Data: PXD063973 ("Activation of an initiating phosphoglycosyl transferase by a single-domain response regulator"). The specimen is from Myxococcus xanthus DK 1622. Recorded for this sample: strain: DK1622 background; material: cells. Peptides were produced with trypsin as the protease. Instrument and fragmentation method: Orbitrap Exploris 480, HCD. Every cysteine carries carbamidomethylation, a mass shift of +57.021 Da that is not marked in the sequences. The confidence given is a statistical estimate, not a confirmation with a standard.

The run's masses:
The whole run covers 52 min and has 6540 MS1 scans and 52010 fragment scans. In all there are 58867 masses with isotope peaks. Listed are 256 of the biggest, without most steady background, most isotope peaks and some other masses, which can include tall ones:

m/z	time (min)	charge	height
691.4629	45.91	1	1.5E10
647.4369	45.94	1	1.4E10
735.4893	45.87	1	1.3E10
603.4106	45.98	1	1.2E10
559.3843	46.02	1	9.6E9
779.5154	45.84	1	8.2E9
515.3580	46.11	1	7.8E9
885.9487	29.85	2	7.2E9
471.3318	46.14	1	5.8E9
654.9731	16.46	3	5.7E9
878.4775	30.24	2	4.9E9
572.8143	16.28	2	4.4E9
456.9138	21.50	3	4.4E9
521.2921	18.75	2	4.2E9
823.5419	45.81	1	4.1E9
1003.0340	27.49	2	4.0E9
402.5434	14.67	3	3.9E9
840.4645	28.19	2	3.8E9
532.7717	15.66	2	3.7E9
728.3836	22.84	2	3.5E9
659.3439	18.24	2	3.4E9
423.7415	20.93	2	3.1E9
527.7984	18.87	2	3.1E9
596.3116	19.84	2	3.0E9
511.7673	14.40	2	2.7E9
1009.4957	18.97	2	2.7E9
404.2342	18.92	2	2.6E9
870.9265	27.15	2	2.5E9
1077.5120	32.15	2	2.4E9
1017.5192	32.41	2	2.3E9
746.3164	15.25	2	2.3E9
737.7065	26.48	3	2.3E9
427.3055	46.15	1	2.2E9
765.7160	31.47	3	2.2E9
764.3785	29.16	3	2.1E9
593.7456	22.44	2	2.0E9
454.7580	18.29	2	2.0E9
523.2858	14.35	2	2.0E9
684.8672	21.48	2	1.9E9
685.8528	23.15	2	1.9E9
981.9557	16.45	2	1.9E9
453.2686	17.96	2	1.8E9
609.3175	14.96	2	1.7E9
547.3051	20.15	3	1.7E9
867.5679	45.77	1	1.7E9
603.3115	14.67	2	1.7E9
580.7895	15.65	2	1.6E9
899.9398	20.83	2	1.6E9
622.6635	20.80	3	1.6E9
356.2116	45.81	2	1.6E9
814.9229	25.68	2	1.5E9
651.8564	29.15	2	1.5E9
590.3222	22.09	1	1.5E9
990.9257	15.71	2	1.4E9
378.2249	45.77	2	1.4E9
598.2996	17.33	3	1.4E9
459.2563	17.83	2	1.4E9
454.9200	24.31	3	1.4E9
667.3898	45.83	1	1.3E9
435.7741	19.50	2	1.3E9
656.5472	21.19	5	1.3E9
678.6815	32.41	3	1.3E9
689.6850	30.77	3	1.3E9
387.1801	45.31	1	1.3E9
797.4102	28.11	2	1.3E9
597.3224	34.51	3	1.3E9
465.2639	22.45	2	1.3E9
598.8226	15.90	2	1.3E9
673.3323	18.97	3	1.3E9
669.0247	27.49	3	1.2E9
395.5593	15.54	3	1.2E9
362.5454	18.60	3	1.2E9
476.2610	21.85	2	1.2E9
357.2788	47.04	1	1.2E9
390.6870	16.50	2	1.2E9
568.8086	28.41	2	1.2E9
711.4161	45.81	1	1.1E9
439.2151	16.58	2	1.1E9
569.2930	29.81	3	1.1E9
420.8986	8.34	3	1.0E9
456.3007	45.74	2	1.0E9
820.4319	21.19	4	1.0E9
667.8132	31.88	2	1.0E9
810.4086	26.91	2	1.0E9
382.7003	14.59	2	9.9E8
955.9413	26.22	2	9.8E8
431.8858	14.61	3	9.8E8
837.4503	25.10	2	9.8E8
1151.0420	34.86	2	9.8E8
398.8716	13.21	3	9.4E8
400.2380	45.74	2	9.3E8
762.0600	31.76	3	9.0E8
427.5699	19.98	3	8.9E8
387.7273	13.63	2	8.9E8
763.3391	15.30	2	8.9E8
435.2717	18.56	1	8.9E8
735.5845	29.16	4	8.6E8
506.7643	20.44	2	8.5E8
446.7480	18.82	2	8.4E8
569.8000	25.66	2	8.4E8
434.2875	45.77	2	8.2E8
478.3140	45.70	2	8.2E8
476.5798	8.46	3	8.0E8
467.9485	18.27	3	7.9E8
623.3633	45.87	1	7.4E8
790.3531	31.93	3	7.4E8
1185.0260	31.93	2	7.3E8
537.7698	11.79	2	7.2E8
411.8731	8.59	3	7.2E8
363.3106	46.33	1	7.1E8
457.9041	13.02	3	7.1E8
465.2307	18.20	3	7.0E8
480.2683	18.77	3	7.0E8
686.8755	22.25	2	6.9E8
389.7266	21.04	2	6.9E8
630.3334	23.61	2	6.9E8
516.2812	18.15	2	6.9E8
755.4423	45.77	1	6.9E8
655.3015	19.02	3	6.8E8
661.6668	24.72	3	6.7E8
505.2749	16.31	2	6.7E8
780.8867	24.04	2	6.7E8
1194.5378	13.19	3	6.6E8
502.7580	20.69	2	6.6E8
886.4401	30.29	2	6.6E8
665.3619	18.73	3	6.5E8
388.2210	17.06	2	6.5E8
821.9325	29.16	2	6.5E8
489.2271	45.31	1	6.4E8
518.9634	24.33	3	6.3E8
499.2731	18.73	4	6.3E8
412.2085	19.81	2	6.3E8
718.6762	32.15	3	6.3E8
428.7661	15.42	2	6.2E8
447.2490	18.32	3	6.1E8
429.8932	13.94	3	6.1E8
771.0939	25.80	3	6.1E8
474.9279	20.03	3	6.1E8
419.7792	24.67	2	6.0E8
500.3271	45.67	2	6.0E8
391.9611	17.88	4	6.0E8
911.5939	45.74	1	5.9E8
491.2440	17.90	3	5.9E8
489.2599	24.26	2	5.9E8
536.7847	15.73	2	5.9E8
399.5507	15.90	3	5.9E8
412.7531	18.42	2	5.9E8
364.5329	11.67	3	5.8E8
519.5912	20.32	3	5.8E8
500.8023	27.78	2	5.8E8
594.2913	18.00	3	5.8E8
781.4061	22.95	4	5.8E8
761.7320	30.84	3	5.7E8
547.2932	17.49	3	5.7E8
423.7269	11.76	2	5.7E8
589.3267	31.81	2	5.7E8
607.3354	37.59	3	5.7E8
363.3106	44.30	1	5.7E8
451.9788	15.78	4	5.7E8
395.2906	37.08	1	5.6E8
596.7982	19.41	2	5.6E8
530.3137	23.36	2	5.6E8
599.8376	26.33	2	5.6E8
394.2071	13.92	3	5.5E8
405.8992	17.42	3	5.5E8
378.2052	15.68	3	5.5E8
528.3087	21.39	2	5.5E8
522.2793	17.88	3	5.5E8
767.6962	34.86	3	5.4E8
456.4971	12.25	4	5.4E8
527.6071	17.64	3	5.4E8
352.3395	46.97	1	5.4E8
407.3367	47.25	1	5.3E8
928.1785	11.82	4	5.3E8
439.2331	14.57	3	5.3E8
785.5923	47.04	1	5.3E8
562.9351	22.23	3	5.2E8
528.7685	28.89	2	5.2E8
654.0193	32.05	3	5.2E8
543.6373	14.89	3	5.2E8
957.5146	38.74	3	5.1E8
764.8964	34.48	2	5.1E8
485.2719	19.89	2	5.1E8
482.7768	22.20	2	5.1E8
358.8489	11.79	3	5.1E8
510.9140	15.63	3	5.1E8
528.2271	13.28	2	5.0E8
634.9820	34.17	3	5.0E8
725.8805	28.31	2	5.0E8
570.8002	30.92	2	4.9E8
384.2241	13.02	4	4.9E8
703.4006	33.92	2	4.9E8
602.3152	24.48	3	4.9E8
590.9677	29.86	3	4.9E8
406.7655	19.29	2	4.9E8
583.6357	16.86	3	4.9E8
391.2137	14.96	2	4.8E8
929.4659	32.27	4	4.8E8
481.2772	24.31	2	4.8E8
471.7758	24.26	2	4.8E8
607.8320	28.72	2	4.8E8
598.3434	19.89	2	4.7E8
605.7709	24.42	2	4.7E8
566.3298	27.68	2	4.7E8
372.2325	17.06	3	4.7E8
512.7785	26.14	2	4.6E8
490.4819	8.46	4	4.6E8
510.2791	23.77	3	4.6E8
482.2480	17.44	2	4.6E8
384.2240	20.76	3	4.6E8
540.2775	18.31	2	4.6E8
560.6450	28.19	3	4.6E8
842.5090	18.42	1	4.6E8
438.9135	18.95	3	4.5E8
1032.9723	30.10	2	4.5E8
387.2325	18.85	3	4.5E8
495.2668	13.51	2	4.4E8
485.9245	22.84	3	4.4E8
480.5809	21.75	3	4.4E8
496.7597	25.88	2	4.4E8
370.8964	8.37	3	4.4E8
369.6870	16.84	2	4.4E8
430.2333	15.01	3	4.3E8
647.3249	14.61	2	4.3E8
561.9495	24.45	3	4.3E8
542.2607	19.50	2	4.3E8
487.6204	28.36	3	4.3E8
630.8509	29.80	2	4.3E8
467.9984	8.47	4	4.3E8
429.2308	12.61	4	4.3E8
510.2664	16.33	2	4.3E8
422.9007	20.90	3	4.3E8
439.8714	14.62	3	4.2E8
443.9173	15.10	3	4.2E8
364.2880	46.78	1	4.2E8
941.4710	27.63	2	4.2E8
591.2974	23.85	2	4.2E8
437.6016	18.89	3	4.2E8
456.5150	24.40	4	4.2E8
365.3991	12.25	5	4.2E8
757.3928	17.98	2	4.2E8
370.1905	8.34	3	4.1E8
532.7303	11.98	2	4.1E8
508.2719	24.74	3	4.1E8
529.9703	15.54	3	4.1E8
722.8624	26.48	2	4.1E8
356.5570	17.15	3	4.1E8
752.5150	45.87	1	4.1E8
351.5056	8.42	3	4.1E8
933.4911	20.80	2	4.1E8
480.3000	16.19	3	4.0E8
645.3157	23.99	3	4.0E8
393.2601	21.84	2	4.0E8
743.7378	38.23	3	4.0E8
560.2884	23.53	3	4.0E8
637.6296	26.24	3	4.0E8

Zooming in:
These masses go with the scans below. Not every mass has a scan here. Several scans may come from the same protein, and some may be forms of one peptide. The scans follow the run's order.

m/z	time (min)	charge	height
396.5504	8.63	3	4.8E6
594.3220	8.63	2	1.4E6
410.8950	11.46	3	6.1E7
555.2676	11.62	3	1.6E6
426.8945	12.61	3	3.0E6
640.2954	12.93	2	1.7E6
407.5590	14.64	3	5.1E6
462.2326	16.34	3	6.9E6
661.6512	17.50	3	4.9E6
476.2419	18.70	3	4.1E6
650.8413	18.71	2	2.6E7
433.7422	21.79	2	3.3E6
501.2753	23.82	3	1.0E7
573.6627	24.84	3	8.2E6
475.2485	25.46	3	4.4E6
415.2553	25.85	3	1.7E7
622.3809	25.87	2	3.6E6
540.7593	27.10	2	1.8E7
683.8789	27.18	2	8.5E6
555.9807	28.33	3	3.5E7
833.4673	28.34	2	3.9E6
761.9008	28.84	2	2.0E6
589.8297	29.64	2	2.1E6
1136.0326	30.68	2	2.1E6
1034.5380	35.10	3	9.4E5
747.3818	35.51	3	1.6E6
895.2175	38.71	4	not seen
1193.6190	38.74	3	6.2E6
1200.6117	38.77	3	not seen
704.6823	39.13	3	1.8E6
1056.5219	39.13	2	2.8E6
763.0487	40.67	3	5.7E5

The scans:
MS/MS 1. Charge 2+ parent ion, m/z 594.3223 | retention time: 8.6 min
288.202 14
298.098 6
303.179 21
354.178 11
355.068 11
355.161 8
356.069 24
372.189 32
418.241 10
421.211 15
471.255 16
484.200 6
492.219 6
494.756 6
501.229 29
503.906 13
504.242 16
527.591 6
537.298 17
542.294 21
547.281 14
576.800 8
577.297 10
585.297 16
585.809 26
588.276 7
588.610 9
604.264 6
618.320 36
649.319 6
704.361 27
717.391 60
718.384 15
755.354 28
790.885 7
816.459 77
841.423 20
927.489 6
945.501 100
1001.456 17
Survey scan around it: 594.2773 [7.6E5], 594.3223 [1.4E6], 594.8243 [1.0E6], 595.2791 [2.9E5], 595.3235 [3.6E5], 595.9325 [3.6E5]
Interpretation: NKEVVAEATAR
Posterior probability: 0.99
Also possible: none
Source protein: Tetratricopeptide repeat protein (MXAN_4208, Q1D4P0)
Assignments:
* 354.178 = b3-H2O
* 355.161 = b3-NH3
* 372.189 = b3
* 418.241 = y4
* 471.255 = b4
* 537.298 = y10++
* 547.281 = y5
* 585.809 = precursor-NH3++
* 618.320 = y6
* 717.391 = y7
* 816.459 = y8
* 927.489 = y9-H2O
* 945.501 = y9

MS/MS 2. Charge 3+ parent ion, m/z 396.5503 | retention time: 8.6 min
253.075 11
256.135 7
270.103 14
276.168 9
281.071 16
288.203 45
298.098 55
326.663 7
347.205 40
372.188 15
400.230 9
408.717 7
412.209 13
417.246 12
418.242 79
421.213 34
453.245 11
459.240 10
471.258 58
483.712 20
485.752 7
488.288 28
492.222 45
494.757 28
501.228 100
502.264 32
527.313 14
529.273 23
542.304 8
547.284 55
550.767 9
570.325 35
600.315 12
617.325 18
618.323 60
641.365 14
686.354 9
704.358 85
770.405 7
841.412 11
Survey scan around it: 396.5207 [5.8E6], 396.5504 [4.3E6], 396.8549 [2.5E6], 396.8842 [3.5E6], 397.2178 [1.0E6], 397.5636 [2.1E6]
The same neutral mass as scan 1, at another charge and at about the same time. The peaks in common include that scan's b3, b4, y4, y5 and y6.
Interpretation: NKEVVAEATAR
Posterior probability: 0.99
Also possible: none
Source protein: Tetratricopeptide repeat protein (MXAN_4208, Q1D4P0)
Assignments:
* 347.205 = y3
* 372.188 = b3
* 400.230 = y4-H2O
* 418.242 = y4
* 453.245 = b4-H2O
* 471.258 = b4
* 529.273 = y5-H2O
* 547.284 = y5
* 570.325 = b5
* 600.315 = y6-H2O
* 618.323 = y6
* 641.365 = b6
* 770.405 = b7
Probably mixed in: SVCHSEAELR [z=3] - y2 288.203, y3 417.246, y4 488.288, y5 617.325, y6 704.358, y7 841.412

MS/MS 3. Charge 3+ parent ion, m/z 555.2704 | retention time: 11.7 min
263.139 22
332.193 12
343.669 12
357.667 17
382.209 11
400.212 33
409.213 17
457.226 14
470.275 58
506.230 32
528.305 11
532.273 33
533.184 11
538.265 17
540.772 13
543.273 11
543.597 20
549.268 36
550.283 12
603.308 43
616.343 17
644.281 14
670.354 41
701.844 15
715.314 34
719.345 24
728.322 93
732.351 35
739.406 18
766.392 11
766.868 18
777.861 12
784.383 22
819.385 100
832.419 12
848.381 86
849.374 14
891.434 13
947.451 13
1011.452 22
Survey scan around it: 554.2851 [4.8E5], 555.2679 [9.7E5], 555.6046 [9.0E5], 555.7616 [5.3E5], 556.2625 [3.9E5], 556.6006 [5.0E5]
Interpretation: QQKEM(+15.99)ALSEAAENAK
Posterior probability: 0.90
Also possible: none
Source protein: Tetratricopeptide repeat protein (MXAN_4208, Q1D4P0)
Assignments:
* 332.193 = y3
* 357.667 = b6-H2O++
* 532.273 = y5
* 549.268 = precursor-H2O+++
* 603.308 = y6
* 715.314 = b6-NH3
* 732.351 = y7
* 819.385 = y8

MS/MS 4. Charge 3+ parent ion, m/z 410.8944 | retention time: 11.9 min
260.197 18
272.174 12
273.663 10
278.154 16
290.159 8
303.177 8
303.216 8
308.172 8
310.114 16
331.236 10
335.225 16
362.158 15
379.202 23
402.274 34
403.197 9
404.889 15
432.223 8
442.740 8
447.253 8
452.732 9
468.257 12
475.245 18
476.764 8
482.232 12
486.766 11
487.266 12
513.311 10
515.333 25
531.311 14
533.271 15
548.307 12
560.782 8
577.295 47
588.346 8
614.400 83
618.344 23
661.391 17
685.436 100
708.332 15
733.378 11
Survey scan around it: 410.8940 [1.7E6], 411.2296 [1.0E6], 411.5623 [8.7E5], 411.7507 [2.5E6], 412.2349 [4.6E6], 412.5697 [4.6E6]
Interpretation: GKIQADSEAALK
Posterior probability: 0.99
Also possible: none
Source protein: Iron-sulfur cluster carrier protein (MXAN_3803, Q1D5T8)
Assignments:
* 260.197 = y2
* 331.236 = y3
* 402.274 = y4
* 404.889 = precursor-H2O+++
* 513.311 = y5-H2O
* 531.311 = y5
* 618.344 = y6
* 733.378 = y7

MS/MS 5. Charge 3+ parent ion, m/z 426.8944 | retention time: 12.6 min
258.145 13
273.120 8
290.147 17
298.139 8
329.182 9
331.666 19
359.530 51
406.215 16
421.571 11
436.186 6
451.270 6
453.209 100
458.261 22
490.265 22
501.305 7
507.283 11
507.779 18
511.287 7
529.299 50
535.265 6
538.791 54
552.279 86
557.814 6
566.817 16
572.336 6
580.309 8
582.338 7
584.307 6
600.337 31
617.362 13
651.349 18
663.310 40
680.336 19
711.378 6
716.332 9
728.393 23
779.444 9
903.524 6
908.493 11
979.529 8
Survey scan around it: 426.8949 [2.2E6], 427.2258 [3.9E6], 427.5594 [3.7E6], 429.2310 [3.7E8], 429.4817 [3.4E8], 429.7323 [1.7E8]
Interpretation: TTPAEKAEIYR
Posterior probability: 0.99
Also possible: none
Source protein: Tetratricopeptide repeat protein (MXAN_4208, Q1D4P0)
Assignments:
* 359.530 = y9+++
* 451.270 = y3
* 490.265 = y8++
* 538.791 = y9++
* 580.309 = y4
* 651.349 = y5
* 779.444 = y6
* 908.493 = y7
* 979.529 = y8

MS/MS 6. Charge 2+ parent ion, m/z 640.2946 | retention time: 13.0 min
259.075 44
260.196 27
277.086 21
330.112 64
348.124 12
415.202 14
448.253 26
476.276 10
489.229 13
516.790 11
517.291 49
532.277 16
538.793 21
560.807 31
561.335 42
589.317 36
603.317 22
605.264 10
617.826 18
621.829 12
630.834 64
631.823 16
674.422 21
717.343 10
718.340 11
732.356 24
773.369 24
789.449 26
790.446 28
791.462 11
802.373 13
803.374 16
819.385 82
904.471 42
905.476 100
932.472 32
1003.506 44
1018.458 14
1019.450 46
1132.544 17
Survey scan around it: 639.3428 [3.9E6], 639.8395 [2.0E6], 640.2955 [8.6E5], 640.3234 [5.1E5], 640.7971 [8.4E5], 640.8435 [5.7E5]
Compared with scan 3, this peptide measures about 384.21 Da lighter. Shared peaks include scan 3's y5, y6, y7 and y8.
Interpretation: EM(+15.99)ALSEAAENAK
Posterior probability: 0.99
Also possible: none
Source protein: Tetratricopeptide repeat protein (MXAN_4208, Q1D4P0)
Assignments:
* 259.075 = b2-H2O
* 277.086 = b2
* 330.112 = b3-H2O
* 348.124 = b3
* 532.277 = y5
* 603.317 = y6
* 732.356 = y7
* 802.373 = y8-NH3
* 819.385 = y8
* 932.472 = y9
* 1003.506 = y10
* 1132.544 = y11-H2O
Probably mixed in: TGSKDDIITATR [z=2] - y4 448.253, b5 489.229, y5 561.335, y6 674.422, b7 717.343, y7 789.449, y8 904.471

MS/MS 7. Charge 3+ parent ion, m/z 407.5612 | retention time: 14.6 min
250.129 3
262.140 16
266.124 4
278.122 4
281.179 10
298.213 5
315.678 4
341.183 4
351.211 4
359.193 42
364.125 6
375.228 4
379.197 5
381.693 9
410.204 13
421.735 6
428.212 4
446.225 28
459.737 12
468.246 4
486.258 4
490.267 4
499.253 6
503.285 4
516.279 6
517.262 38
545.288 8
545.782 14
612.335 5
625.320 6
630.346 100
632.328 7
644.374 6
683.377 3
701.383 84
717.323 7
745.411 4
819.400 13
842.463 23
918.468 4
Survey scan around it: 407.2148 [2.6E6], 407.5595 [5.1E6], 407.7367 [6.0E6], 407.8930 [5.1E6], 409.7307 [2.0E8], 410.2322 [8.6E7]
Interpretation: LQHPLEQIDK
Posterior probability: 0.99
Also possible: none
Source protein: Amidohydrolase-related domain-containing protein (MXAN_5572, Q1D0W2)
Assignments:
* 262.140 = y2
* 351.211 = a3
* 375.228 = y3
* 421.735 = y7++
* 486.258 = y4-NH3
* 490.267 = y8++
* 503.285 = y4
* 545.288 = y9-H2O++
* 545.782 = y9-NH3++
* 632.328 = y5
* 745.411 = y6
* 842.463 = y7
Probably mixed in: IALASPDK [z=2] - b3 298.213, y3 359.193, y4 446.225, y5 517.262, y6 630.346, y7 701.383

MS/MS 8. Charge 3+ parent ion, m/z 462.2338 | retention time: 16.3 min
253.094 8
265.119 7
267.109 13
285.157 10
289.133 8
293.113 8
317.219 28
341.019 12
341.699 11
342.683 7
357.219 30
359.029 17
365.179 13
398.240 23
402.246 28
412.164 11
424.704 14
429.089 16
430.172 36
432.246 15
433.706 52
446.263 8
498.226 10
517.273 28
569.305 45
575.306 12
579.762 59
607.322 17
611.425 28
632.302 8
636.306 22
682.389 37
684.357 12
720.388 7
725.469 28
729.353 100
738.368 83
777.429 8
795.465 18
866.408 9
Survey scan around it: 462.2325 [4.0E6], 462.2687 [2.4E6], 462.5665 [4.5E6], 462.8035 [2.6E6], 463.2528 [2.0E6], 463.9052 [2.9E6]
Interpretation: LIYEHPDN(+0.98)GGLR
Posterior probability: 0.99
Also possible: none
Source protein: Amidohydrolase-related domain-containing protein (MXAN_5572, Q1D0W2)
Assignments:
* 365.179 = y7++
* 402.246 = y4
* 412.164 = YEH-H2O internal
* 424.704 = y8-H2O++
* 430.172 = YEH internal
* 433.706 = y8++
* 498.226 = y9++
* 517.273 = y5
* 579.762 = y10++
* 632.302 = y6
* 636.306 = y11++
* 729.353 = y7
* 866.408 = y8

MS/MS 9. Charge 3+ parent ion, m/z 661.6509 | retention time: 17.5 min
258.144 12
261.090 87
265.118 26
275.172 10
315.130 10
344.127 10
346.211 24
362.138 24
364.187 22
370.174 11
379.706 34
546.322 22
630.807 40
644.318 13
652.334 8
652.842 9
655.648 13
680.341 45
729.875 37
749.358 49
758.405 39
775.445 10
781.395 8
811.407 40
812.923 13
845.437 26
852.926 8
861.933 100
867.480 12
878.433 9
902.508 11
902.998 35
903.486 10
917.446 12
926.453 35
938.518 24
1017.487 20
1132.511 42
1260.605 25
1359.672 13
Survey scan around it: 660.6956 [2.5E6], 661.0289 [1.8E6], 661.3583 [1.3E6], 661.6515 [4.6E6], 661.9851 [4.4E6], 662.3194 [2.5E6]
Interpretation: METYVVKDGDSPDSIAQK
Posterior probability: 0.99
Also possible: none
Source protein: Amidohydrolase-related domain-containing protein (MXAN_5572, Q1D0W2)
Assignments:
* 258.144 = y2-NH3
* 261.090 = b2
* 265.118 = TY internal
* 275.172 = y2
* 344.127 = b3-H2O
* 346.211 = y3
* 362.138 = b3
* 364.187 = TYV internal
* 379.706 = y7++
* 546.322 = y5
* 630.807 = y12++
* 655.648 = precursor-H2O+++
* 680.341 = y13++
* 729.875 = y14++
* 758.405 = y7
* 811.407 = y15++
* 845.437 = y8
* 852.926 = y16-H2O++
* 861.933 = y16++
* 917.446 = y17-H2O++
* 926.453 = y17++
* 1017.487 = y10
* 1132.511 = y11
* 1260.605 = y12
* 1359.672 = y13

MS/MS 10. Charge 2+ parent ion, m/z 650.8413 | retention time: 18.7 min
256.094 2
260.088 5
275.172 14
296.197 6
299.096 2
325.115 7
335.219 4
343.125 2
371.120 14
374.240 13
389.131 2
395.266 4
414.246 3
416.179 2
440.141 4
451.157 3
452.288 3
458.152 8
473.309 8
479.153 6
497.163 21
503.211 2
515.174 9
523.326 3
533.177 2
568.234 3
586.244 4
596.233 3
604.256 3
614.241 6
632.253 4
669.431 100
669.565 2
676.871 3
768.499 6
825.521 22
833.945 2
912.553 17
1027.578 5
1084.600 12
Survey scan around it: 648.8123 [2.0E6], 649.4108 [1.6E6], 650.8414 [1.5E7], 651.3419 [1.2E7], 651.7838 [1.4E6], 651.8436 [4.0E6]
Interpretation: ESGDSGVPVVVGAK
Posterior probability: 0.99
Also possible: none
Source protein: Iron-sulfur cluster carrier protein (MXAN_3803, Q1D5T8)
Assignments:
* 256.094 = b3-H2O
* 260.088 = SGD internal
* 275.172 = y3
* 296.197 = VPV internal
* 335.219 = y7++
* 371.120 = b4-H2O
* 374.240 = y4
* 389.131 = b4
* 395.266 = VPVV internal
* 452.288 = PVVVG internal
* 458.152 = b5-H2O
* 473.309 = y5
* 515.174 = b6-H2O
* 523.326 = PVVVGA internal
* 604.256 = a7
* 614.241 = b7-H2O
* 632.253 = b7
* 669.431 = y7
* 768.499 = y8
* 825.521 = y9
* 912.553 = y10
* 1027.578 = y11
* 1084.600 = y12

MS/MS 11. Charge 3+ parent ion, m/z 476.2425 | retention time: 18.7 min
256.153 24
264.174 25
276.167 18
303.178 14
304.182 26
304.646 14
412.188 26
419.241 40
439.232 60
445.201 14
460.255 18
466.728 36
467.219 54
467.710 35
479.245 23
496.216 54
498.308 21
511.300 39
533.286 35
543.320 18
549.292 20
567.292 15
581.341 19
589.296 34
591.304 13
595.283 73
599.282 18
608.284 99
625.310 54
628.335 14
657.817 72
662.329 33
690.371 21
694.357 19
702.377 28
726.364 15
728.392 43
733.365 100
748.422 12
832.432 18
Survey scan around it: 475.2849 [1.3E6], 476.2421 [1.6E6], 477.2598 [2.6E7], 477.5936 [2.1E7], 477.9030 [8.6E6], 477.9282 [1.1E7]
Interpretation: HTEQVVAENPFR
Posterior probability: 0.99
Also possible: none
Source protein: Amidohydrolase-related domain-containing protein (MXAN_5572, Q1D0W2)
Assignments:
* 419.241 = y3
* 496.216 = b4
* 533.286 = y4
* 567.292 = a5
* 595.283 = b5
* 662.329 = y5
* 694.357 = b6
* 733.365 = y6
* 832.432 = y7

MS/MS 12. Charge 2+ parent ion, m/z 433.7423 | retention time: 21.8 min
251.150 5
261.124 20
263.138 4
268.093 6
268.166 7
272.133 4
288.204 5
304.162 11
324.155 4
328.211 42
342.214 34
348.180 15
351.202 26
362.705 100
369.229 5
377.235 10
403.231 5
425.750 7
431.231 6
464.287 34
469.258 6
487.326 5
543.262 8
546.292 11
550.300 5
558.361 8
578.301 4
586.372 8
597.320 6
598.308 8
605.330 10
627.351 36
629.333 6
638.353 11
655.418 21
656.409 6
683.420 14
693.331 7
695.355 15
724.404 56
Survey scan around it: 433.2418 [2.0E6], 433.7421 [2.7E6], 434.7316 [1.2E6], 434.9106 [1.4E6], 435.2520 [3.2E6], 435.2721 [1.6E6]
Interpretation: AAPYIGFK
Posterior probability: 0.98
Also possible: none
Source protein: Amidohydrolase-related domain-containing protein (MXAN_5572, Q1D0W2)
Assignments:
* 261.124 = PY internal
* 351.202 = y3
* 362.705 = y6++
* 431.231 = PYIG internal
* 464.287 = y4
* 578.301 = PYIGF internal
* 627.351 = y5
* 724.404 = y6

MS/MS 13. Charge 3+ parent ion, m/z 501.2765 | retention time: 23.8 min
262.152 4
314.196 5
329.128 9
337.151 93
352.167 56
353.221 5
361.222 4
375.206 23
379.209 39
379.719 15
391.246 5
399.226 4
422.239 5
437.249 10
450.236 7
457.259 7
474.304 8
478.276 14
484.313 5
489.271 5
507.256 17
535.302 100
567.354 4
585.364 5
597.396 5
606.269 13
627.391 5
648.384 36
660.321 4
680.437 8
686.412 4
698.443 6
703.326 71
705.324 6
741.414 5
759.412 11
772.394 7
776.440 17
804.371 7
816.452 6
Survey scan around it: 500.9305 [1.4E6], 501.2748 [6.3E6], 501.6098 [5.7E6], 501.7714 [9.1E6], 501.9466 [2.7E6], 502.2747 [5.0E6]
Interpretation: LKIELTTPACPMK
Posterior probability: 0.99
Also possible: none
Source protein: Iron-sulfur cluster carrier protein (MXAN_3803, Q1D5T8)
Assignments:
* 329.128 = PAC internal
* 352.167 = y6++
* 375.206 = y3
* 391.246 = b7-H2O++
* 484.313 = b4
* 597.396 = b5
* 606.269 = y5
* 680.437 = b6-H2O
* 698.443 = b6
* 703.326 = y6
* 804.371 = y7
Probably mixed in: EPQLGVFGR [z=2] - y3 379.209, y4 478.276, y6 648.384, y7 776.440

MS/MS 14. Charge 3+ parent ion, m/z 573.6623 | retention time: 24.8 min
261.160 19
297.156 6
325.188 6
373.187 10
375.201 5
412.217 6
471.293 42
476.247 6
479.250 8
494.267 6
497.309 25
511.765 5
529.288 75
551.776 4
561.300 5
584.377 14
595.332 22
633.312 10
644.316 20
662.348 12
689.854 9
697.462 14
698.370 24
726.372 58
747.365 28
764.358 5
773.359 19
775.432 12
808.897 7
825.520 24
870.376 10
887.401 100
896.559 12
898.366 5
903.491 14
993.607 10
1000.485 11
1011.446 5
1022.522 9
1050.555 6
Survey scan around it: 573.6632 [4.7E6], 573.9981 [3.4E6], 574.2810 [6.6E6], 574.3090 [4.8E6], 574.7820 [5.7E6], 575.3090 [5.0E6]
Interpretation: VRPAGGGMPAGALLPQVK
Posterior probability: 0.90
Also possible: none
Source protein: Iron-sulfur cluster carrier protein (MXAN_3803, Q1D5T8)
Assignments:
* 297.156 = PAGA internal
* 325.188 = PQV internal
* 412.217 = b9++
* 471.293 = y4
* 476.247 = b11++
* 497.309 = y10++
* 511.765 = b12++
* 584.377 = y5
* 595.332 = b7
* 697.462 = y6
* 726.372 = b8
* 825.520 = y8
* 896.559 = y9
* 993.607 = y10
* 1022.522 = b12
Probably mixed in: FLNEDPWAR [z=2] - b2 261.160, b3 375.201, y4 529.288, y5 644.316, y6 773.359, y7 887.401, y8 1000.485

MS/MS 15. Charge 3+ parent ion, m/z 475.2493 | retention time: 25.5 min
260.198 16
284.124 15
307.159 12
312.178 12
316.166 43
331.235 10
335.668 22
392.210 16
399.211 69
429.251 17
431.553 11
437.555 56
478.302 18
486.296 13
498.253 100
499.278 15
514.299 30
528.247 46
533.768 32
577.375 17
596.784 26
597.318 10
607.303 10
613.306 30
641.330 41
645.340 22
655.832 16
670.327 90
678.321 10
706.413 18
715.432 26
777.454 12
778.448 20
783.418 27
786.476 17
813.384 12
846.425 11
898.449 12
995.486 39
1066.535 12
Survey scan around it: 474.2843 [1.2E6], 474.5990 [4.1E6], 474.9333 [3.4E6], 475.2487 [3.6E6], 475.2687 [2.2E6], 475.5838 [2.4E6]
Interpretation: IPFAPDIGDVSHR
Posterior probability: 0.99
Also possible: none
Source protein: Amidohydrolase-related domain-containing protein (MXAN_5572, Q1D0W2)
Assignments:
* 284.124 = APD internal
* 307.159 = y5++
* 312.178 = y2
* 316.166 = PFA internal
* 335.668 = y6++
* 392.210 = y7++
* 399.211 = y3
* 429.251 = b4
* 437.555 = y12+++
* 498.253 = y9++
* 528.247 = PFAPD internal
* 533.768 = y10++
* 607.303 = y11++
* 613.306 = y5
* 641.330 = b6
* 655.832 = y12++
* 670.327 = y6
* 783.418 = y7
* 898.449 = y8
* 995.486 = y9
* 1066.535 = y10
Probably mixed in: KLASGGMAEVFLAK [z=3] - y3 331.235, y4 478.302, b6 514.299, y5 577.375, b7 645.340, y6 706.413, y7 777.454

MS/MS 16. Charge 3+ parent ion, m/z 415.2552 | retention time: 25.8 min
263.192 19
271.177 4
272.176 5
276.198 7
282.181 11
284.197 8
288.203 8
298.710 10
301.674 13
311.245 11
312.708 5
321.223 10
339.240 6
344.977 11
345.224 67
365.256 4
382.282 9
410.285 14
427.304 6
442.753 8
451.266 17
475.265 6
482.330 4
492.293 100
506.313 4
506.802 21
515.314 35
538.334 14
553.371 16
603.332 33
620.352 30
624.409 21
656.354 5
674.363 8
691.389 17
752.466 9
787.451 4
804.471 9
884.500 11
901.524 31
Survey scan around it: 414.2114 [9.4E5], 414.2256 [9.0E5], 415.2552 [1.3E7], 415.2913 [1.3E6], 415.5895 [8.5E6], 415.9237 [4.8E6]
Interpretation: TLKPLAQFGLR
Posterior probability: 0.99
Also possible: none
Source protein: Uncharacterized protein (MXAN_5324, Q1D1J9)
Assignments:
* 271.177 = y2-NH3
* 282.181 = PLA internal
* 288.203 = y2
* 312.708 = b6++
* 339.240 = LKP internal
* 345.224 = y3
* 442.753 = y8-NH3++
* 451.266 = y8++
* 475.265 = y4-NH3
* 492.293 = y4
* 506.802 = y9-NH3++
* 515.314 = y9++
* 553.371 = b5
* 620.352 = y5
* 624.409 = b6
* 674.363 = y6-NH3
* 691.389 = y6
* 752.466 = b7
* 787.451 = y7-NH3
* 804.471 = y7
* 884.500 = y8-NH3
* 901.524 = y8

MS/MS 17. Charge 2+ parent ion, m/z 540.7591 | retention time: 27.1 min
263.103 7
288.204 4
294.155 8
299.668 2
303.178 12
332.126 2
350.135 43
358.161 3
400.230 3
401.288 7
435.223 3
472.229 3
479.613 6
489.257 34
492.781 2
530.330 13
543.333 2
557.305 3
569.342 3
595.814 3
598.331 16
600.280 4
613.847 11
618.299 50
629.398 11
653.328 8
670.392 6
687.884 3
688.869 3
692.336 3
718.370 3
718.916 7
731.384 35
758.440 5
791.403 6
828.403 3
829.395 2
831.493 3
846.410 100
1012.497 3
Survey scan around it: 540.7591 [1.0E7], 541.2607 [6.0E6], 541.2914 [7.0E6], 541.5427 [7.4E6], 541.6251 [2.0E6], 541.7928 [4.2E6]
Interpretation: SFDIEWGAR
Posterior probability: 0.99
Also possible: none
Source protein: Iron-sulfur cluster carrier protein (MXAN_3803, Q1D5T8)
Assignments:
* 263.103 = FD internal
* 303.178 = y3
* 332.126 = b3-H2O
* 350.135 = b3
* 358.161 = DIE internal
* 472.229 = y4-NH3
* 489.257 = y4
* 618.299 = y5
* 731.384 = y6
* 828.403 = y7-H2O
* 846.410 = y7
Probably mixed in: VGHPSDVVKVGDDVEVEILR [z=4] - y2 288.204, b3 294.155, y3 401.288, y4 530.330, y5 629.398, b7 692.336, y6 758.440, b8 791.403

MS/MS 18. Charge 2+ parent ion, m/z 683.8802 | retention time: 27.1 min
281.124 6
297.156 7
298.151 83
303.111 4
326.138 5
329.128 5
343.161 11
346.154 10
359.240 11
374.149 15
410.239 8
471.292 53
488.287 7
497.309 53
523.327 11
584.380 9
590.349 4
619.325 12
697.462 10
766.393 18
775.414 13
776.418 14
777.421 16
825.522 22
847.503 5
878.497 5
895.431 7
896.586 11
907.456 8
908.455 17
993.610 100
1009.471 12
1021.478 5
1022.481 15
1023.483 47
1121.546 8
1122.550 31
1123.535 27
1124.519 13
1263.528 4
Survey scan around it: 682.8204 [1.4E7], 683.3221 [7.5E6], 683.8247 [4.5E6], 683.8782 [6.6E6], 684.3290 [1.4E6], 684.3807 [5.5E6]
Against scan 14, the neutral mass is about 352.22 Da lighter. Recurring here: scan 14's y4, y5, y6, y8, y10 and y10++. Moved by the same mass: that scan's b8 to 374.149 (b5 here).
Interpretation: AGGGMPAGALLPQVK
Posterior probability: 0.90
Also possible: none
Source protein: Iron-sulfur cluster carrier protein (MXAN_3803, Q1D5T8)
Assignments:
* 297.156 = PAGA internal
* 303.111 = GGGM internal
* 346.154 = a5
* 374.149 = b5
* 410.239 = PAGAL internal
* 471.292 = y4
* 497.309 = y10++
* 523.327 = PAGALL internal
* 584.380 = y5
* 697.462 = y6
* 825.522 = y8
* 993.610 = y10

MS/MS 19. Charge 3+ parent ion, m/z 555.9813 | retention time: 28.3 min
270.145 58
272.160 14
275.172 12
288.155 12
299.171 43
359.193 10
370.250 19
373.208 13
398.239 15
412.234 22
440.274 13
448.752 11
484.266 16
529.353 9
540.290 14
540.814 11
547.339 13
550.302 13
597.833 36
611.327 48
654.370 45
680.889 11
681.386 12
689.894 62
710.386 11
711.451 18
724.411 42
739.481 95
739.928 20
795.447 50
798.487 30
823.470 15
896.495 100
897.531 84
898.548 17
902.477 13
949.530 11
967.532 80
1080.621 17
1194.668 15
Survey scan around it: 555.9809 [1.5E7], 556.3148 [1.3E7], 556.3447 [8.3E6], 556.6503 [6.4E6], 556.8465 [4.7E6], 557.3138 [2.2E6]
Interpretation: STVALNLATALAQHGAK
Posterior probability: 0.99
Also possible: none
Source protein: Iron-sulfur cluster carrier protein (MXAN_3803, Q1D5T8)
Assignments:
* 270.145 = b3-H2O
* 272.160 = TVA internal
* 275.172 = y3
* 288.155 = b3
* 299.171 = ALN internal
* 359.193 = b4
* 398.239 = VALN internal
* 412.234 = y4
* 448.752 = y9++
* 484.266 = y10++
* 540.290 = y5
* 540.814 = y11++
* 550.302 = precursor-NH3+++
* 597.833 = y12++
* 611.327 = y6
* 654.370 = y13++
* 680.889 = y14-H2O++
* 681.386 = b7-H2O
* 689.894 = y14++
* 724.411 = y7
* 795.447 = y8
* 896.495 = y9
* 949.530 = y10-H2O
* 967.532 = y10
* 1080.621 = y11
* 1194.668 = y12

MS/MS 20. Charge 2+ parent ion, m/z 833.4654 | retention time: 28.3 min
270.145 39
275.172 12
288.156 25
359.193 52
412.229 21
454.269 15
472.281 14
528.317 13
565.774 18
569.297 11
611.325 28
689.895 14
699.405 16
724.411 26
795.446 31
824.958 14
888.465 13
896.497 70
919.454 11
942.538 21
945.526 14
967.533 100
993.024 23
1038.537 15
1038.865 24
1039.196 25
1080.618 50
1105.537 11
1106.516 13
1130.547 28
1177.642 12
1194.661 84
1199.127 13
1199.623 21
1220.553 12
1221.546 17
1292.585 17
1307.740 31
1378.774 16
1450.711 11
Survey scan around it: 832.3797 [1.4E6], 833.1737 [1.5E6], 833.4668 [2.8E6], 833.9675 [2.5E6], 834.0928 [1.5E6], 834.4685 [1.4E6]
The same neutral mass as scan 19, at another charge and at about the same time. The peaks in common include that scan's y6, y7, y8, y9, y10, y11, y12 and y14++.
Interpretation: STVALNLATALAQHGAK
Posterior probability: 0.99
Also possible: none
Source protein: Iron-sulfur cluster carrier protein (MXAN_3803, Q1D5T8)
Assignments:
* 270.145 = b3-H2O
* 275.172 = y3
* 288.156 = b3
* 359.193 = b4
* 412.229 = y4
* 454.269 = b5-H2O
* 472.281 = b5
* 569.297 = b6-NH3
* 611.325 = y6
* 689.895 = y14++
* 699.405 = b7
* 724.411 = y7
* 795.446 = y8
* 824.958 = precursor-NH3++
* 896.497 = y9
* 967.533 = y10
* 1080.618 = y11
* 1177.642 = y12-NH3
* 1194.661 = y12
* 1307.740 = y13
* 1378.774 = y14

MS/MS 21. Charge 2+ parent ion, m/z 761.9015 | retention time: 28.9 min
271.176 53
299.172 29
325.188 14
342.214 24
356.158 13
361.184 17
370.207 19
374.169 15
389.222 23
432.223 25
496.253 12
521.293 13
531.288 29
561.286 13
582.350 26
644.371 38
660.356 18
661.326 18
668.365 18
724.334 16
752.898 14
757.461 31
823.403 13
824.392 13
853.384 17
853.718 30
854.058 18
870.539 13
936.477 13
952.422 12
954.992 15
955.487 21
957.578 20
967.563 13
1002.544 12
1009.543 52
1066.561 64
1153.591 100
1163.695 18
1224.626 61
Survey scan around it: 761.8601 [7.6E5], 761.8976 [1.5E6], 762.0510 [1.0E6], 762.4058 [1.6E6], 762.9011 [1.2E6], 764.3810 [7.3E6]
Interpretation: AGGLASGPMLFTATTK
Posterior probability: 0.90
Also possible: none
Source protein: Amidohydrolase-related domain-containing protein (MXAN_5572, Q1D0W2)
Assignments:
* 271.176 = a4
* 299.172 = b4
* 342.214 = a5
* 370.207 = b5
* 496.253 = b7-H2O
* 521.293 = y5
* 660.356 = y13-H2O++
* 668.365 = y6
* 724.334 = b9-H2O
* 752.898 = precursor-H2O++
* 1009.543 = y9
* 1066.561 = y10
* 1153.591 = y11
* 1224.626 = y12

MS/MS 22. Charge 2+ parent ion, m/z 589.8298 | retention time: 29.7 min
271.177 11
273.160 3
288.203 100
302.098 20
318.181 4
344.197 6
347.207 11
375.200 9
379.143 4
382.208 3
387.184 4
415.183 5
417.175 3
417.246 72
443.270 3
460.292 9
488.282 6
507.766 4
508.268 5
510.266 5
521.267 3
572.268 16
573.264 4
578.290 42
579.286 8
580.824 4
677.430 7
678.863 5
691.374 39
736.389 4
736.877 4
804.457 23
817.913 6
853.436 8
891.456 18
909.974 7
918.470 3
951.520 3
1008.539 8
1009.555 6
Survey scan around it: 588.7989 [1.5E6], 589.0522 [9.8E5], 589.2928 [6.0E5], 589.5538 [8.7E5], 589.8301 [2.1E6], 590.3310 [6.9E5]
Interpretation: GLGFLIGTGTSR
Posterior probability: 0.99
Also possible: none
Source protein: Amidohydrolase-related domain-containing protein (MXAN_5572, Q1D0W2)
Assignments:
* 318.181 = LGF internal
* 347.207 = a4
* 375.200 = b4
* 460.292 = a5
* 488.282 = b5
* 521.267 = y5
* 578.290 = y6
* 580.824 = precursor-H2O++
* 691.374 = y7
* 804.457 = y8
* 951.520 = y9
* 1008.539 = y10

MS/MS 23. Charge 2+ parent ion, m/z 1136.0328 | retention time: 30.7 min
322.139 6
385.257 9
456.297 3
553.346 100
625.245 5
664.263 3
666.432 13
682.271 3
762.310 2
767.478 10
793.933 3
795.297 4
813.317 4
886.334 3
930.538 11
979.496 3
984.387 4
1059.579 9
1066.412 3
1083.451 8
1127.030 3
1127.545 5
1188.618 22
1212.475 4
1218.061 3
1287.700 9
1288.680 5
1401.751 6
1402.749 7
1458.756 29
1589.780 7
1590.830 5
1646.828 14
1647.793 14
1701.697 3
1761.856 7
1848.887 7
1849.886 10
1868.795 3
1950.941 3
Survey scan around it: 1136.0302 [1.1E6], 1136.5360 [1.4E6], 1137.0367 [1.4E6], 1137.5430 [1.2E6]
Interpretation: TGYTSDGMGNVEEYTIPAPLR
Posterior probability: 0.99
Also possible: none
Source protein: Amidohydrolase-related domain-containing protein (MXAN_5572, Q1D0W2)
Assignments:
* 322.139 = b3
* 385.257 = y3
* 456.297 = y4
* 553.346 = y5
* 625.245 = b6
* 664.263 = b7-H2O
* 666.432 = y6
* 682.271 = b7
* 767.478 = y7
* 795.297 = b8-H2O
* 813.317 = b8
* 930.538 = y8
* 984.387 = b10
* 1059.579 = y9
* 1066.412 = b11-NH3
* 1083.451 = b11
* 1127.030 = precursor-H2O++
* 1188.618 = y10
* 1212.475 = b12
* 1287.700 = y11
* 1401.751 = y12
* 1402.749 = y12 isotope
* 1458.756 = y13
* 1589.780 = y14
* 1646.828 = y15
* 1701.697 = b16-NH3
* 1761.856 = y16
* 1848.887 = y17
* 1849.886 = y17 isotope
* 1868.795 = b18-H2O

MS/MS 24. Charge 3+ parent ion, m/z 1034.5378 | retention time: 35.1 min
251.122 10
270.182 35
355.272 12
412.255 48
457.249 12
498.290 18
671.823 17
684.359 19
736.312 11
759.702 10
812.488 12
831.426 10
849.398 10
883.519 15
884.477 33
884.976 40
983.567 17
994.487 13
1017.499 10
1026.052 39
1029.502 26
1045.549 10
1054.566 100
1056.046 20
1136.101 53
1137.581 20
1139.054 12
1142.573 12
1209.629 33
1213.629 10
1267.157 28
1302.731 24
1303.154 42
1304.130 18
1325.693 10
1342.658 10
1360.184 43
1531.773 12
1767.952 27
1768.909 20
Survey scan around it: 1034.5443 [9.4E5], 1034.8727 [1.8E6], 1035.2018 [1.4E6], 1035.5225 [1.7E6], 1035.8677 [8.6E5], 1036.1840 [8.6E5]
Interpretation: VGLLDADFYGPSVPLMTGLGDKRPVSPDGK
Posterior probability: 0.90
Also possible: none
Source protein: Iron-sulfur cluster carrier protein (MXAN_3803, Q1D5T8)
Assignments:
* 270.182 = b3
* 457.249 = GDKR internal
* 498.290 = b5
* 684.359 = b7
* 831.426 = b8
* 884.477 = y17++
* 884.976 = y17++ isotope
* 983.567 = y9
* 994.487 = b9
* 1026.052 = y20++
* 1045.549 = y21-H2O++
* 1054.566 = y21++
* 1136.101 = y22++
* 1209.629 = y23++
* 1267.157 = y24++
* 1360.184 = y26++
* 1767.952 = y17

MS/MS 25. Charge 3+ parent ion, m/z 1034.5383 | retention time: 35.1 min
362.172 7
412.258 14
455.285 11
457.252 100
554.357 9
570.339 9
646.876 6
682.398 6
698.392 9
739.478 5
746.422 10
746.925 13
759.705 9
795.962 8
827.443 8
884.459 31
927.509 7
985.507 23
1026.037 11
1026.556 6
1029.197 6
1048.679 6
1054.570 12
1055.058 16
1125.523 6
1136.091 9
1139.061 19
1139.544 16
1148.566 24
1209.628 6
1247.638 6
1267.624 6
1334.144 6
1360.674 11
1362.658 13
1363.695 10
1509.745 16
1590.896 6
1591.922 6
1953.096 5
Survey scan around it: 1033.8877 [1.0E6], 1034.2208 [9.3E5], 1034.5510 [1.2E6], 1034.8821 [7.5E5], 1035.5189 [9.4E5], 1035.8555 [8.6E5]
Same precursor as scan 24 and at about the same time. Shared peaks include that scan's y17++, y20++, y21++, y22++ and y23++.
Interpretation: VGLLDADFYGPSVPLMTGLGDKRPVSPDGK
Posterior probability: 0.60
Also possible: anything else, probability 0.40
Source protein: Iron-sulfur cluster carrier protein (MXAN_3803, Q1D5T8), if the peptide is right
Assignments:
* 457.252 = GDKR internal
* 827.443 = y16-NH3++
* 884.459 = y17++
* 1026.037 = y20++
* 1054.570 = y21++
* 1136.091 = y22++
* 1148.566 = b11
* 1209.628 = y23++

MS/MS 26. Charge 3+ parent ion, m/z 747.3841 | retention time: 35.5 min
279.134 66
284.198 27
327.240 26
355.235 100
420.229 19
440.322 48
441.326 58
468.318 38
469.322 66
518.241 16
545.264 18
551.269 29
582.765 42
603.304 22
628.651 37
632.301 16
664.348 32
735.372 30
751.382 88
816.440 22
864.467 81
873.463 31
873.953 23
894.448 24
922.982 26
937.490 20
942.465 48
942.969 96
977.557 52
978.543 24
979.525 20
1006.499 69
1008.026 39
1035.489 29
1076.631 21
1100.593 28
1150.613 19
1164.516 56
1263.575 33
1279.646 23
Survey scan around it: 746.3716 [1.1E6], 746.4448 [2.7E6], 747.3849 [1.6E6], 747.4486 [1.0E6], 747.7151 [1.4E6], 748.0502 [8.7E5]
Interpretation: KSAVYDADGQEVLISLMCIK
Posterior probability: 0.90
Also possible: none
Source protein: Uncharacterized protein (MXAN_5324, Q1D1J9)
Assignments:
* 420.229 = y3
* 518.241 = b10++
* 551.269 = y4
* 582.765 = b11++
* 632.301 = b12++
* 664.348 = y5
* 735.372 = b7
* 751.382 = y6
* 864.467 = y7
* 977.557 = y8
* 1035.489 = b10
* 1076.631 = y9
* 1164.516 = b11
* 1263.575 = b12

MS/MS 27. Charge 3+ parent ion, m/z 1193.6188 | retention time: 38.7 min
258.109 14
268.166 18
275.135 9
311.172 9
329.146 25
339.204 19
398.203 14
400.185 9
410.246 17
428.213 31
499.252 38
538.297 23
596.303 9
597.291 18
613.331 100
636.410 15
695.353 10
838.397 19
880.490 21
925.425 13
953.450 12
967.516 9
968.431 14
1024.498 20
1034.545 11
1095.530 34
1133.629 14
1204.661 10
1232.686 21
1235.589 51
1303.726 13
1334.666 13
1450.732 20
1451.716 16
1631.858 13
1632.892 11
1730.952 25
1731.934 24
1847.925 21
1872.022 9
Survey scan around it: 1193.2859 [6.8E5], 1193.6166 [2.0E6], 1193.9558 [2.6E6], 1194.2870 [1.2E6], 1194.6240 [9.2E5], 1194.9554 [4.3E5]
Interpretation: DAAAVAPVEEAAPVLQVVPAAASPEAGESPAVPVAAAQG isolated at M+1
Posterior probability: 0.90
Also possible: none
Source protein: Uncharacterized protein (MXAN_5324, Q1D1J9)
Assignments:
* 258.109 = b3
* 268.166 = VAP internal
* 275.135 = y3
* 311.172 = PAAA internal
* 329.146 = b4
* 339.204 = AVAP internal
* 398.203 = PAAAS internal
* 400.185 = y5-NH3
* 428.213 = b5
* 499.252 = b6
* 538.297 = PVAAAQ internal
* 596.303 = b7
* 597.291 = PVEEAA internal
* 613.331 = y7
* 636.410 = PVLQVV internal
* 880.490 = y10
* 953.450 = b10
* 967.516 = y11
* 1024.498 = b11
* 1095.530 = b12
* 1450.732 = y16
* 1631.858 = b17
* 1730.952 = b18
* 1847.925 = y21

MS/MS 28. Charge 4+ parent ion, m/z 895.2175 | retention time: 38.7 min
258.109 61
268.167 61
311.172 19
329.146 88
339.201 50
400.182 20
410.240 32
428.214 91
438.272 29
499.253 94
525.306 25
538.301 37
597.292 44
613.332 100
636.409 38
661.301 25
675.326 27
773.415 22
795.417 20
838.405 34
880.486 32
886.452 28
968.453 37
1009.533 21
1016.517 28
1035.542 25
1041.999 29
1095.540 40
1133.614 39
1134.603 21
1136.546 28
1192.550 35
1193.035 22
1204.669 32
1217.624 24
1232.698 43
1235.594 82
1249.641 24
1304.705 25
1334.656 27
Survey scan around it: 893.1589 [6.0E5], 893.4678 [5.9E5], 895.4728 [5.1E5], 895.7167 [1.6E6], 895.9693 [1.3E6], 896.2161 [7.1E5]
Interpretation: DAAAVAPVEEAAPVLQVVPAAASPEAGESPAVPVAAAQG
Posterior probability: 0.60
Also possible: anything else, probability 0.40
Source protein: Uncharacterized protein (MXAN_5324, Q1D1J9), if the peptide is right
Assignments:
* 258.109 = b3
* 268.167 = VAP internal
* 311.172 = PAAA internal
* 329.146 = b4
* 339.201 = AVAP internal
* 400.182 = y5-NH3
* 410.240 = PVAAA internal
* 428.214 = b5
* 438.272 = PVLQ internal
* 499.253 = b6
* 538.301 = PVAAAQ internal
* 597.292 = PVEEAA internal
* 613.332 = y7
* 636.409 = PVLQVV internal
* 880.486 = y10
* 1095.540 = b12

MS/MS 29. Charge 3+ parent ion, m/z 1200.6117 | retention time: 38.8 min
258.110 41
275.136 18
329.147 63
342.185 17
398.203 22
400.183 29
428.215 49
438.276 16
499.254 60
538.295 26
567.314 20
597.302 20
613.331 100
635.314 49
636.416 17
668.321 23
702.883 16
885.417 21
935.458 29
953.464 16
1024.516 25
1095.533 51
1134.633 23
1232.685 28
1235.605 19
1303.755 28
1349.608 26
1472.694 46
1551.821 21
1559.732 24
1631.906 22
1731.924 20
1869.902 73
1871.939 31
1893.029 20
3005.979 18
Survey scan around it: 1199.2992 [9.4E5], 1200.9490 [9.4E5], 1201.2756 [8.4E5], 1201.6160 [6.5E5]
Interpretation: DAAAVAPVEEAAPVLQVVPAAASPEAGESPAVPVAAAQG with a sodium ion in place of a proton (+21.982 Da); the site is not settled
Posterior probability: 0.40
Also possible: anything else, probability 0.60
Source protein: Uncharacterized protein (MXAN_5324, Q1D1J9), if the peptide is right
Assignments:
* 258.110 = b3
* 275.136 = y3
* 329.147 = b4
* 398.203 = PAAAS internal
* 400.183 = y5-NH3
* 428.215 = b5
* 499.254 = b6
* 613.331 = y7
* 935.458 = b10-H2O
* 953.464 = b10
* 1095.533 = b12
* 1472.694 = y16
* 1559.732 = y17
* 1869.902 = y21

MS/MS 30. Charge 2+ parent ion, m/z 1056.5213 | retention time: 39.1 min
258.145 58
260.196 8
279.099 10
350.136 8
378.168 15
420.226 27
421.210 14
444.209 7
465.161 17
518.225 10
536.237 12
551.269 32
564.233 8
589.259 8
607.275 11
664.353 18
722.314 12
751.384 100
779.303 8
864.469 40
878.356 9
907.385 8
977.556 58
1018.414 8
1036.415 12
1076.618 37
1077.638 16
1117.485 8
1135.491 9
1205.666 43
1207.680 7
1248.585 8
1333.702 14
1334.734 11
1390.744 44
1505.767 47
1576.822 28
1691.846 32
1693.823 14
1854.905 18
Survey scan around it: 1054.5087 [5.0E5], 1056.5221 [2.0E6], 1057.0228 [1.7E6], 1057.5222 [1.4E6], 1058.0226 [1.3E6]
Relative to scan 26, this peptide measures about 128.10 Da lighter. The peaks in common include scan 26's y3, y4, y5, y6, y7, y8 and y9. Moved by the same mass: scan 26's b7 to 607.275 (b6 here), b10 to 907.385 (b9 here), b11 to 1036.415 (b10 here), b12 to 1135.491 (b11 here).
Interpretation: SAVYDADGQEVLISLMCIK
Posterior probability: 0.99
Also possible: none
Source protein: Uncharacterized protein (MXAN_5324, Q1D1J9)
Assignments:
* 258.145 = b3
* 260.196 = y2
* 279.099 = YD internal
* 350.136 = YDA internal
* 378.168 = VYD internal
* 420.226 = y3
* 421.210 = b4
* 465.161 = YDAD internal
* 518.225 = b5-H2O
* 536.237 = b5
* 551.269 = y4
* 589.259 = b6-H2O
* 607.275 = b6
* 664.353 = y5
* 722.314 = b7
* 751.384 = y6
* 864.469 = y7
* 907.385 = b9
* 977.556 = y8
* 1018.414 = b10-H2O
* 1036.415 = b10
* 1076.618 = y9
* 1117.485 = b11-H2O
* 1135.491 = b11
* 1205.666 = y10
* 1248.585 = b12
* 1333.702 = y11
* 1390.744 = y12
* 1505.767 = y13
* 1576.822 = y14
* 1691.846 = y15
* 1854.905 = y16

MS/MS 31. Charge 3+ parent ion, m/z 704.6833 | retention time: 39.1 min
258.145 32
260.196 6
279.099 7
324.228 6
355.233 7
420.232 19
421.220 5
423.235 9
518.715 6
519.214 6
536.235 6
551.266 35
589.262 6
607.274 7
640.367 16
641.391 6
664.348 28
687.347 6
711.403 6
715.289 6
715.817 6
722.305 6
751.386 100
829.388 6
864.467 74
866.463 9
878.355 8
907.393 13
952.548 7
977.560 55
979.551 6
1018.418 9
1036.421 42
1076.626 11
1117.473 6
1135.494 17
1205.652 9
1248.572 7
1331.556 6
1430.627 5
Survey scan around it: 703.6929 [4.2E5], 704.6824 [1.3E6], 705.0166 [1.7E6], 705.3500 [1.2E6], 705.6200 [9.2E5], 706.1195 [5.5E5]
The same neutral mass as scan 30, in a different charge state and at about the same time. The peaks in common include that scan's y3, y4, y5, y6, y7, y8, y9 and y10.
Interpretation: SAVYDADGQEVLISLMCIK
Posterior probability: 0.99
Also possible: none
Source protein: Uncharacterized protein (MXAN_5324, Q1D1J9)
Assignments:
* 258.145 = b3
* 260.196 = y2
* 279.099 = YD internal
* 420.232 = y3
* 536.235 = b5
* 551.266 = y4
* 589.262 = b6-H2O
* 607.274 = b6
* 664.348 = y5
* 722.305 = b7
* 751.386 = y6
* 864.467 = y7
* 907.393 = b9
* 977.560 = y8
* 1018.418 = b10-H2O
* 1036.421 = b10
* 1076.626 = y9
* 1117.473 = b11-H2O
* 1135.494 = b11
* 1205.652 = y10
* 1248.572 = b12

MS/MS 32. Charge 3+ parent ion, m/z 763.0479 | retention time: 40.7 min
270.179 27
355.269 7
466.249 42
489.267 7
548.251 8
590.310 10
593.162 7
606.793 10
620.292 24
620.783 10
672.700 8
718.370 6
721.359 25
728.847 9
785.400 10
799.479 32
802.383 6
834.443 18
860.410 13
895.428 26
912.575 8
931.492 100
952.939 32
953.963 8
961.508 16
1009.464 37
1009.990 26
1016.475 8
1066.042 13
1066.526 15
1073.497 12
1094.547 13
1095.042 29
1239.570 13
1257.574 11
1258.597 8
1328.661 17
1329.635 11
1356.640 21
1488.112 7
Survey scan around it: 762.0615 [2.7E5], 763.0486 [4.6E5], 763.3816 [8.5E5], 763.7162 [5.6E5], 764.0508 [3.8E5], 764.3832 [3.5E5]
Interpretation: unidentified

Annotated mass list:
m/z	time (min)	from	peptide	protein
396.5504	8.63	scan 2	NKEVVAEATAR	Tetratricopeptide repeat protein (Q1D4P0)
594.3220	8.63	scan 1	NKEVVAEATAR	Tetratricopeptide repeat protein (Q1D4P0)
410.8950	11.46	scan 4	GKIQADSEAALK	Iron-sulfur cluster carrier protein (Q1D5T8)
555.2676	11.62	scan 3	QQKEM(+15.99)ALSEAAENAK	Tetratricopeptide repeat protein (Q1D4P0)
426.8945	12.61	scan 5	TTPAEKAEIYR	Tetratricopeptide repeat protein (Q1D4P0)
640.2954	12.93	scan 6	EM(+15.99)ALSEAAENAK	Tetratricopeptide repeat protein (Q1D4P0)
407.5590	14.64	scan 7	LQHPLEQIDK	Amidohydrolase-related domain-containing protein (Q1D0W2)
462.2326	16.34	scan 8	LIYEHPDN(+0.98)GGLR	Amidohydrolase-related domain-containing protein (Q1D0W2)
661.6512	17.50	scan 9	METYVVKDGDSPDSIAQK	Amidohydrolase-related domain-containing protein (Q1D0W2)
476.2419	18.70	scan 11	HTEQVVAENPFR	Amidohydrolase-related domain-containing protein (Q1D0W2)
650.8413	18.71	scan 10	ESGDSGVPVVVGAK	Iron-sulfur cluster carrier protein (Q1D5T8)
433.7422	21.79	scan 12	AAPYIGFK	Amidohydrolase-related domain-containing protein (Q1D0W2)
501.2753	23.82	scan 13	LKIELTTPACPMK	Iron-sulfur cluster carrier protein (Q1D5T8)
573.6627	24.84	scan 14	VRPAGGGMPAGALLPQVK	Iron-sulfur cluster carrier protein (Q1D5T8)
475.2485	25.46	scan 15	IPFAPDIGDVSHR	Amidohydrolase-related domain-containing protein (Q1D0W2)
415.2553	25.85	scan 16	TLKPLAQFGLR	Uncharacterized protein (Q1D1J9)
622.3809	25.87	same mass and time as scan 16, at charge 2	TLKPLAQFGLR	Uncharacterized protein (Q1D1J9)
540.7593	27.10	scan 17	SFDIEWGAR	Iron-sulfur cluster carrier protein (Q1D5T8)
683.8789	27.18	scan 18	AGGGMPAGALLPQVK	Iron-sulfur cluster carrier protein (Q1D5T8)
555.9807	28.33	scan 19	STVALNLATALAQHGAK	Iron-sulfur cluster carrier protein (Q1D5T8)
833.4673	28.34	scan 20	STVALNLATALAQHGAK	Iron-sulfur cluster carrier protein (Q1D5T8)
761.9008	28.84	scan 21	AGGLASGPMLFTATTK	Amidohydrolase-related domain-containing protein (Q1D0W2)
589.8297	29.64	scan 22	GLGFLIGTGTSR	Amidohydrolase-related domain-containing protein (Q1D0W2)
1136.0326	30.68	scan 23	TGYTSDGMGNVEEYTIPAPLR	Amidohydrolase-related domain-containing protein (Q1D0W2)
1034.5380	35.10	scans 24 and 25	VGLLDADFYGPSVPLMTGLGDKRPVSPDGK	Iron-sulfur cluster carrier protein (Q1D5T8)
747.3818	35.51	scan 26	KSAVYDADGQEVLISLMCIK	Uncharacterized protein (Q1D1J9)
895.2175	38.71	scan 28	DAAAVAPVEEAAPVLQVVPAAASPEAGESPAVPVAAAQG (uncertain)	Uncharacterized protein (Q1D1J9), if the peptide is right
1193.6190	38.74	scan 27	DAAAVAPVEEAAPVLQVVPAAASPEAGESPAVPVAAAQG isolated at M+1	Uncharacterized protein (Q1D1J9)
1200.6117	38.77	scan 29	DAAAVAPVEEAAPVLQVVPAAASPEAGESPAVPVAAAQG, carrying a sodium ion in place of a proton (+21.982 Da) at an undetermined site (only a guess)	Uncharacterized protein (Q1D1J9), if the peptide is right
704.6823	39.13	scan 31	SAVYDADGQEVLISLMCIK	Uncharacterized protein (Q1D1J9)
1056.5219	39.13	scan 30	SAVYDADGQEVLISLMCIK	Uncharacterized protein (Q1D1J9)
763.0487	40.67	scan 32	no label	-

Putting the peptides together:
- Scans 1, 2, 3, 5 and 6: 4 peptides of Tetratricopeptide repeat protein (MXAN_4208, Q1D4P0). These scans cover residues 95-105 and 200-225 of its 261 residues.
- Scans 4, 10, 13, 14, 17, 18, 19, 20 and 24: 8 peptides of Iron-sulfur cluster carrier protein (MXAN_3803, Q1D5T8). These scans cover residues 42-66, 73-99, 114-160 and 313-326 of its 361 residues. Scan 25 may belong here too.
- Scans 7, 8, 9, 11, 12, 15, 21, 22 and 23: 9 peptides of Amidohydrolase-related domain-containing protein (MXAN_5572, Q1D0W2). These scans cover residues 1-18, 26-37, 109-120, 133-145, 166-186, 271-282, 313-320 and 642-667 of its 669 residues.
- Scans 16, 26, 27, 30 and 31: 4 peptides of Uncharacterized protein (MXAN_5324, Q1D1J9). These scans cover residues 32-51, 54-64 and 94-132 of its 132 residues. Scans 28 and 29 may belong here too.